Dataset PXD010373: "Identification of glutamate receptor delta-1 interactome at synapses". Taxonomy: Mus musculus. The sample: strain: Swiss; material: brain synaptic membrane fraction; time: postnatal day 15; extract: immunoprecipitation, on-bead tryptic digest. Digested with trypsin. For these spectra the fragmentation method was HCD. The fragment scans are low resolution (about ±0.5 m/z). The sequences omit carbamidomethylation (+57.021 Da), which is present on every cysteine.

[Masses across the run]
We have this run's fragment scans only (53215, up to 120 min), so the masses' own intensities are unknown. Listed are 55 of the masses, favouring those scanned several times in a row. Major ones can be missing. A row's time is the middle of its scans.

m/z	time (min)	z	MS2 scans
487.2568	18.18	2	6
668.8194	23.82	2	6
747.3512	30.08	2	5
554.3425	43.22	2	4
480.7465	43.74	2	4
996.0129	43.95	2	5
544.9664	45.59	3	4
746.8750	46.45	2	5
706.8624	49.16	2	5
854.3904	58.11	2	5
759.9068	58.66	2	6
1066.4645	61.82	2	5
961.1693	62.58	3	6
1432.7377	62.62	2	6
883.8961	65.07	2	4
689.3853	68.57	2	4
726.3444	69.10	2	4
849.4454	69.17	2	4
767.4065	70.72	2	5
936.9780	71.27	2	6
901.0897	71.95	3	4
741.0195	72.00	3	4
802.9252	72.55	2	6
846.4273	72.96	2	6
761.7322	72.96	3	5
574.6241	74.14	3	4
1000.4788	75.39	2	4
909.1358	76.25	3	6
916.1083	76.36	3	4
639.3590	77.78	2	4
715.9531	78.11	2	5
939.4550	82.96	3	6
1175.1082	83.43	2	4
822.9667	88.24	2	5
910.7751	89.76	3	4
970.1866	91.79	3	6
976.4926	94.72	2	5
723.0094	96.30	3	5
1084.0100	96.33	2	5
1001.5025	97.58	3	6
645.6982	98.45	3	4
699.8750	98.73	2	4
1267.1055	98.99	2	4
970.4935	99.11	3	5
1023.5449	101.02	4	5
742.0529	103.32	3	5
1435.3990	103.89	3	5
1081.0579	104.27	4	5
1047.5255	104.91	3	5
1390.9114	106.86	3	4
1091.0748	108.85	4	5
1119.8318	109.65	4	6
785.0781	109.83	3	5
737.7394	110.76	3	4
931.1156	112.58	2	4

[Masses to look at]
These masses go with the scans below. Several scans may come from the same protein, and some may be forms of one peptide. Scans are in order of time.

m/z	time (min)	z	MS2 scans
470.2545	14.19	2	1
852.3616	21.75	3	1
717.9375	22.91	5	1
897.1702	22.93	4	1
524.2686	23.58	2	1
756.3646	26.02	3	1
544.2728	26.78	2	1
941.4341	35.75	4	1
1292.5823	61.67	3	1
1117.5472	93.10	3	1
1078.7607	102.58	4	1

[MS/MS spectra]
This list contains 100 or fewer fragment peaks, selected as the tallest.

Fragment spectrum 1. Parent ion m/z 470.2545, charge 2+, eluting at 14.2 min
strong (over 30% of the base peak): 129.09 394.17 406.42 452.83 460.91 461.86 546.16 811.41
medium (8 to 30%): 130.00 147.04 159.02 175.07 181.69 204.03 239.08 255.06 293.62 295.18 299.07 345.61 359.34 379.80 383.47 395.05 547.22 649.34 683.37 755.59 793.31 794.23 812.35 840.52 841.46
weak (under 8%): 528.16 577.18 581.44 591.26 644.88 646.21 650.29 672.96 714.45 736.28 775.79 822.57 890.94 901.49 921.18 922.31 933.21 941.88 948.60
Matched peaks:
147.04,y1
204.03,y2
546.16,y6
683.37,y7
811.41,y9
406.42,y9++
394.17,b4
649.34,b7
793.31,b9
129.09,y1-H2O
528.16,y6-H2O
239.08,b3-H2O
460.91,precursor-H2O++
395.05,b4 isotope
547.22,y6 isotope
650.29,b7 isotope
812.35,y9 isotope
Leading candidate: KGAHPGTSGK
Est. probability: 0.99
Next best: none

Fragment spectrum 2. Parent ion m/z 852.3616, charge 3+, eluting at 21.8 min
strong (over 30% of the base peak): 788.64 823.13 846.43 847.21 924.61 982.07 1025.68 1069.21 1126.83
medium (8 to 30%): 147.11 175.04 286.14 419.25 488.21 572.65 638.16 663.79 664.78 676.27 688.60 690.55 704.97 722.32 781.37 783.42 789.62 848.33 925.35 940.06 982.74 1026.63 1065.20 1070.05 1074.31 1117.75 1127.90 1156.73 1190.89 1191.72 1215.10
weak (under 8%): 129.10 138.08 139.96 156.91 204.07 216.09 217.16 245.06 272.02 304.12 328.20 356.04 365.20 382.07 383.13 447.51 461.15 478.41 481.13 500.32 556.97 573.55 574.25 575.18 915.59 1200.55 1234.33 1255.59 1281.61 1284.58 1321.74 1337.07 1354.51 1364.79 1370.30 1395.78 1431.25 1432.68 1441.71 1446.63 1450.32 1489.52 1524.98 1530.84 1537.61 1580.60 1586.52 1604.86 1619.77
Matched peaks:
147.11,y1
478.41,y8++
664.78,y11++
722.32,y12++
924.61,y16++
982.07,y17++
1025.68,y18++
1069.21,y19++
1126.83,y20++
1190.89,y21++
175.04,b2
304.12,b3
419.25,b4
556.97,b11++
1156.73,b21++
129.10,y1-H2O
915.59,y16-H2O++
1117.75,y20-H2O++
286.14,b3-H2O
488.21,b5-H2O
575.18,b6-H2O
781.37,a8
846.43,precursor-H2O+++
Leading candidate: SSEDSSDTSSEDEEDAKRPQMPK
Est. probability: 0.99
Next best: none

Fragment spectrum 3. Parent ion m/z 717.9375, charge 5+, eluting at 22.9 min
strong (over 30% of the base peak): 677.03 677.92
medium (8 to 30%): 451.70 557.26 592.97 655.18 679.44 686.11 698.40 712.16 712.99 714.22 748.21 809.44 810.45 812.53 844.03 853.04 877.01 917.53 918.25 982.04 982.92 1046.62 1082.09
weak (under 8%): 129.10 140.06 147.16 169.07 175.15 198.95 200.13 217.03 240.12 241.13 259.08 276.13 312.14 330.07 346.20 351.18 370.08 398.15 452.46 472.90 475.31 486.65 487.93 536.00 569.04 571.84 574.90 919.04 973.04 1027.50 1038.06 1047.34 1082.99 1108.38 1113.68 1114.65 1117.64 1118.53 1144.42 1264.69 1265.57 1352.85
Matched peaks:
147.16,y1
276.13,y2
557.26,y5
1113.68,y11
592.97,y12++
1352.85,y14
677.03,y14++
748.21,y16++
812.53,y17++
877.01,y18++
217.03,b2
536.00,b11++
809.44,b16++
853.04,b17++
917.53,b18++
982.04,b19++
655.18,b19+++
1046.62,b20++
698.40,b20+++
1082.09,b21++
1117.64,b22++
129.10,y1-H2O
259.08,y2-NH3
844.03,b17-H2O++
973.04,b19-H2O++
Leading candidate: TDRGKGHSGSSEESSDSEEEAAPAASAAQAKPALEK
Est. probability: 0.90
Next best: none

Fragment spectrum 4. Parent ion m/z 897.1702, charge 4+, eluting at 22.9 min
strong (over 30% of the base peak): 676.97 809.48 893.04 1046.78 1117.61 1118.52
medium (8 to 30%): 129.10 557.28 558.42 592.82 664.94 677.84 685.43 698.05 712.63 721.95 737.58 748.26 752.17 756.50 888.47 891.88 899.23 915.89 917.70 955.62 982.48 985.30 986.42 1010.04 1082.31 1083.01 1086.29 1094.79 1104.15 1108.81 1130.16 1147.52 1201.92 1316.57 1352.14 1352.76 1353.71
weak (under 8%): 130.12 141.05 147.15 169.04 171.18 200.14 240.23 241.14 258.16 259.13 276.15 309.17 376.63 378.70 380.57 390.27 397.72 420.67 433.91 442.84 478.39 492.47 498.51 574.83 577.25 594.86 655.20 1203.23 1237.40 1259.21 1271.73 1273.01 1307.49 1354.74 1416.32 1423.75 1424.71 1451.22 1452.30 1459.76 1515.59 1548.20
Same neutral mass as scan 3, at another charge and at about the same time. The peaks in common include that scan's b22++, y1, y2, y5, y12++, y14, y14++ and y16++.
Matched peaks:
147.15,y1
276.15,y2
557.28,y5
685.43,y6
756.50,y7
378.70,y7++
442.84,y8++
955.62,y9
478.39,y9++
592.82,y12++
1352.76,y14
676.97,y14++
1423.75,y15
712.63,y15++
748.26,y16++
985.30,y20++
1086.29,y22++
376.63,b7++
492.47,b10++
664.94,b13++
809.48,b16++
917.70,b18++
1046.78,b20++
698.05,b20+++
1082.31,b21++
721.95,b21+++
1117.61,b22++
1201.92,b24++
1451.22,b30++
1147.52,b35+++
129.10,y1-H2O
258.16,y2-H2O
1271.73,b26-H2O++
752.17,b15++ or b7
893.04,precursor-H2O++++
1353.71,y14 isotope
1424.71,y15 isotope
Leading candidate: TDRGKGHSGSSEESSDSEEEAAPAASAAQAKPALEK
Est. probability: 0.99
Next best: none

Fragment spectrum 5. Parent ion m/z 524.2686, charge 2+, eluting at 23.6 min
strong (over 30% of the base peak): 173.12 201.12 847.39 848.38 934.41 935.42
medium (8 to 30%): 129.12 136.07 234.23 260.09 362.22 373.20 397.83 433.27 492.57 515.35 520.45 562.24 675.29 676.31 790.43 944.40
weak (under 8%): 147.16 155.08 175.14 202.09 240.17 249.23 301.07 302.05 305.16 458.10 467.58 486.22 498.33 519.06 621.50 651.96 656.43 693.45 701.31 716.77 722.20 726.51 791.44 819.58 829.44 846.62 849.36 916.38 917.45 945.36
Matched peaks:
147.16,y1
234.23,y2
305.16,y3
362.22,y4
433.27,y5
562.24,y6
675.29,y7
790.43,y8
847.39,y9
934.41,y10
201.12,b2
373.20,b4
486.22,b5
129.12,y1-H2O
829.44,y9-H2O
916.38,y10-H2O
240.17,b3-H2O
173.12,a2
515.35,precursor-H2O++
676.31,y7 isotope
791.44,y8 isotope
848.38,y9 isotope
935.42,y10 isotope
Leading candidate: LSGDLEAGASK
Est. probability: 0.99
Next best: none

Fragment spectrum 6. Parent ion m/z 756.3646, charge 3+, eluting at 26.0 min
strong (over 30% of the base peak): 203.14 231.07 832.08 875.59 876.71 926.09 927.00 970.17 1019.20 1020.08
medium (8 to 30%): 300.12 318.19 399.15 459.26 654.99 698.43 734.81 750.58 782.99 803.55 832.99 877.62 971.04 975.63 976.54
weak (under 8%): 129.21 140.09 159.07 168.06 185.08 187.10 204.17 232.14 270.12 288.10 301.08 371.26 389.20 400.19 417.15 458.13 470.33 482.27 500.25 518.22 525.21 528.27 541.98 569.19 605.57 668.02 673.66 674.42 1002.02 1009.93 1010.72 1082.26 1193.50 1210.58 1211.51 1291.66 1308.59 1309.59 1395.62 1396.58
Matched peaks:
459.26,y4
541.98,y10++
1211.51,y11
1308.59,y12
654.99,y12++
1395.62,y13
698.43,y13++
803.55,y15++
832.08,y16++
875.59,y17++
926.09,y18++
975.63,y19++
1019.20,y20++
231.07,b2
318.19,b3
417.15,b4
518.22,b5
528.27,y5-H2O
1210.58,y12-H3PO4
782.99,y16-H3PO4++
970.17,y20-H3PO4++
1009.93,y20-H2O++
300.12,b3-H2O
399.15,b4-H2O
500.25,b5-H2O
203.14,a2
389.20,a4
750.58,precursor-H2O+++
400.19,b4-H2O isotope
1309.59,y12 isotope
1396.58,y13 isotope
Leading candidate: TESVTSGPLSPEGS[Phospho]PSKSPSKK
Est. probability: 0.40
Next best: TESVTSGPLSPEGSPSKS[Phospho]PSKK 0.30; TESVTSGPLSPEGSPS[Phospho]KSPSKK 0.25

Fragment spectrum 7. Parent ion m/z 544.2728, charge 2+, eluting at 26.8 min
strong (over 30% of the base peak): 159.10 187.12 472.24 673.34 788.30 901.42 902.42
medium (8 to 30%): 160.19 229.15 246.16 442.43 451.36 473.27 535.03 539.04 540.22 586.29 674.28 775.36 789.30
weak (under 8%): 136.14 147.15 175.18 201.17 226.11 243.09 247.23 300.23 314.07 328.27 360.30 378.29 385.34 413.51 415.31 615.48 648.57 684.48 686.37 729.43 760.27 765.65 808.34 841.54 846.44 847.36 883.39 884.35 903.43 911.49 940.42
Matched peaks:
175.18,y1
246.16,y2
472.24,y4
586.29,y5
673.34,y6
788.30,y7
901.42,y8
451.36,y8++
187.12,b2
300.23,b3
415.31,b4
229.15,y2-NH3
883.39,y8-H2O
442.43,y8-H2O++
159.10,a2
535.03,precursor-H2O++
473.27,y4 isotope
674.28,y6 isotope
789.30,y7 isotope
902.42,y8 isotope
Leading candidate: SVLDSNPEAR
Est. probability: 0.99
Next best: none

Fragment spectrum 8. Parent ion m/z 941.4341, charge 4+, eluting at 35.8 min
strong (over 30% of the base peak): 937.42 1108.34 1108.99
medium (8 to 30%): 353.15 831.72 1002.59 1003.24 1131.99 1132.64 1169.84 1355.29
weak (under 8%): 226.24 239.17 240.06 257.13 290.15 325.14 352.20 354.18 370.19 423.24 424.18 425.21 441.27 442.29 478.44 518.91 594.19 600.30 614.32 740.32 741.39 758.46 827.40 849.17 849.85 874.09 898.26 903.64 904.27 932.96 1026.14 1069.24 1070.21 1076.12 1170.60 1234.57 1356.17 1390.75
Matched peaks:
1069.24,y19++
1355.29,y25++
1002.59,y28+++
1076.12,y30+++
1108.34,y31+++
1131.99,y32+++
1169.84,y33+++
257.13,b2
370.19,b3
441.27,b4
1003.24,b29+++
240.06,b2-NH3
353.15,b3-NH3
423.24,b4-H2O
424.18,b4-NH3
827.40,a8
354.18,b3-NH3 isotope
425.21,b4-NH3 isotope
442.29,b4 isotope
Leading candidate: QQLAPGYPKAPGSSEDSSDTSSEDEEDAKRPQMPK
Est. probability: 0.90
Next best: none

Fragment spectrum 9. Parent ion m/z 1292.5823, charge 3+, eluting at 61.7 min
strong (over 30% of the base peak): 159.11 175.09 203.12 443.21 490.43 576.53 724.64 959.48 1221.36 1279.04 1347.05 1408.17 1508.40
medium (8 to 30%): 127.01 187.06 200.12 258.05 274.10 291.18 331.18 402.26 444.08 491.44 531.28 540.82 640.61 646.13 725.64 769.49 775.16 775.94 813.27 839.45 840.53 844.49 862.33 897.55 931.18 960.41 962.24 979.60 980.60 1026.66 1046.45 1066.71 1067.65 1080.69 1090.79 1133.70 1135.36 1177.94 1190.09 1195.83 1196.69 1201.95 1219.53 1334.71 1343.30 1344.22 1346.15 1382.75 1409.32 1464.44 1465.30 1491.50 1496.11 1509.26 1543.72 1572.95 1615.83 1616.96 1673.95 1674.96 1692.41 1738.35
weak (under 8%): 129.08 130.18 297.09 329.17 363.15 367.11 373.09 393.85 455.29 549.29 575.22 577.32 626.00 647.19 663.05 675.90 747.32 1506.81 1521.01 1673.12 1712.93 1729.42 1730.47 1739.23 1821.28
Matched peaks:
443.21,y4
769.49,y7
979.60,y9
490.43,y9++
1080.69,y10
540.82,y10++
576.53,y11++
640.61,y12++
675.90,y13++
724.64,y14++
775.16,y15++
839.45,y16++
1090.79,y20++
1177.94,y22++
1221.36,y23++
1279.04,y24++
1343.30,y25++
1464.44,y27++
1615.83,y30++
1673.12,y31++
203.12,b2
274.10,b3
402.26,b4
531.28,b5
646.13,b6
367.11,b7++
862.33,b8
129.08,y1-H2O
130.18,y1-NH3
200.12,y2-H2O
329.17,y3-NH3
1133.70,y11-H2O
175.09,a2
444.08,y4 isotope
647.19,b6 isotope
Leading candidate: AMAQEDSESLEEDSSSEEEDETPAQATPLGRLPQAK
Est. probability: 0.99
Next best: none

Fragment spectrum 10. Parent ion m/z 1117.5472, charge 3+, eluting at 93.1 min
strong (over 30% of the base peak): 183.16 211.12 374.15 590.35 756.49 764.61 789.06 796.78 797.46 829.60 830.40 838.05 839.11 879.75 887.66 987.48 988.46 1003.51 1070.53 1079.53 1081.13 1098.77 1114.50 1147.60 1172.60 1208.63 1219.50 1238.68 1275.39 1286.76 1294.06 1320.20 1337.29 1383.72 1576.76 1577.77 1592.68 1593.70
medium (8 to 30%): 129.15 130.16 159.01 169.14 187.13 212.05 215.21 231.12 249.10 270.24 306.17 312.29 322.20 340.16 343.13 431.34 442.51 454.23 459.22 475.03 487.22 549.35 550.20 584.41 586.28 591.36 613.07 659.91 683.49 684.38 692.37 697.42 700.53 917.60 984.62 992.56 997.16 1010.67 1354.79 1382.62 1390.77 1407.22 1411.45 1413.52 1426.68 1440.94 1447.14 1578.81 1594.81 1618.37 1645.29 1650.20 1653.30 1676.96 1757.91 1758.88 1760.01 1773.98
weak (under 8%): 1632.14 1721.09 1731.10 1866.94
Matched peaks:
322.20,y2
550.20,y4
1003.51,y8
1219.50,y10
1382.62,y11
1592.68,y13
1632.14,y28++
1172.60,b11
1383.72,b13
756.49,b14++
830.40,b15++
1757.91,b16
879.75,b16++
1286.76,b23++
1758.88,b16 isotope
Leading candidate: SSSGMPIRIENPNQFVPLYTDPQEVLDM[Oxidation]R selected as M+1
Est. probability: 0.90
Next best: none

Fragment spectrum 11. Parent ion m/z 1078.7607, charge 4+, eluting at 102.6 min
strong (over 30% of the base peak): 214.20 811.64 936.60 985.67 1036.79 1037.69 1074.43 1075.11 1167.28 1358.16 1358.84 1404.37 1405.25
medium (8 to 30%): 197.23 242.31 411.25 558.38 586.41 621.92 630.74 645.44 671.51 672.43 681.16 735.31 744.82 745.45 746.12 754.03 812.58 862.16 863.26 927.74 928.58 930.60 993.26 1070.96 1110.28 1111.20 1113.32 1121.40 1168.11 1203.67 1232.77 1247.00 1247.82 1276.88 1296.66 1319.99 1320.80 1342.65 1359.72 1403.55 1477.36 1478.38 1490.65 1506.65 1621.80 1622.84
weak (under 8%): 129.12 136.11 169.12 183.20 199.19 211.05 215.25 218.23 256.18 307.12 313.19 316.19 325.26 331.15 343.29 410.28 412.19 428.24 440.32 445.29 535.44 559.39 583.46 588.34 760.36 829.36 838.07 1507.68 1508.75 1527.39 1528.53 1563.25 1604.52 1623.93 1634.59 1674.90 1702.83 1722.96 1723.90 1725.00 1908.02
Matched peaks:
218.23,y2
331.15,y3
445.29,y4
558.38,y5
645.44,y6
535.44,y10++
1621.80,y15
811.64,y15++
1722.96,y16
862.16,y16++
927.74,y17++
993.26,y18++
1036.79,y19++
1110.28,y20++
1167.28,y21++
1232.77,y22++
1319.99,y24++
1403.55,y26++
936.60,y26+++
1477.36,y27++
242.31,b2
630.74,b12++
1506.65,b14
754.03,b14++
1674.90,b16
838.07,b16++
1121.40,b21++
129.12,y1-H2O
410.28,b4-H2O
411.25,b4-NH3
1342.65,b13-NH3
214.20,a2
1074.43,precursor-H2O++++
412.19,b4-NH3 isotope
559.39,y5 isotope
1622.84,y15 isotope
Leading candidate: QIADFMASTSHAVFPASSMNFSMMTPINDLHTADSLNLAK
Est. probability: 0.98
Next best: none

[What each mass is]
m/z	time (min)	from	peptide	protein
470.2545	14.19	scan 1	KGAHPGTSGK	a variant or close relative of Tcof1
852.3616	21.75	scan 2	SSEDSSDTSSEDEEDAKRPQMPK	Tcof1
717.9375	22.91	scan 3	TDRGKGHSGSSEESSDSEEEAAPAASAAQAKPALEK	Tcof1
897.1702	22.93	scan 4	TDRGKGHSGSSEESSDSEEEAAPAASAAQAKPALEK	Tcof1
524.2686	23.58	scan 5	LSGDLEAGASK	a variant or close relative of Tcof1
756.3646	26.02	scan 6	TESVTSGPLSPEGS[Phospho]PSKSPSKK (site uncertain)	Add2
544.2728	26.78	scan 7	SVLDSNPEAR	Meak7
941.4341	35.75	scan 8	QQLAPGYPKAPGSSEDSSDTSSEDEEDAKRPQMPK	a variant or close relative of Tcof1
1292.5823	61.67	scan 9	AMAQEDSESLEEDSSSEEEDETPAQATPLGRLPQAK	Tcof1
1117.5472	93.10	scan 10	SSSGMPIRIENPNQFVPLYTDPQEVLDM[Oxidation]R selected as M+1	Add2
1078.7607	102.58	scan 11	QIADFMASTSHAVFPASSMNFSMMTPINDLHTADSLNLAK	Add2

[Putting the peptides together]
- Scans 1, 2, 3, 4, 5, 8 and 9: 6 peptides of Treacle protein (Tcof1, O08784) or of its close relatives.
- Scans 6, 10 and 11: 3 peptides of Beta-adducin (Add2, Q9QYB8). These scans cover residues 89-128, 471-499 and 683-704 of its 725 residues.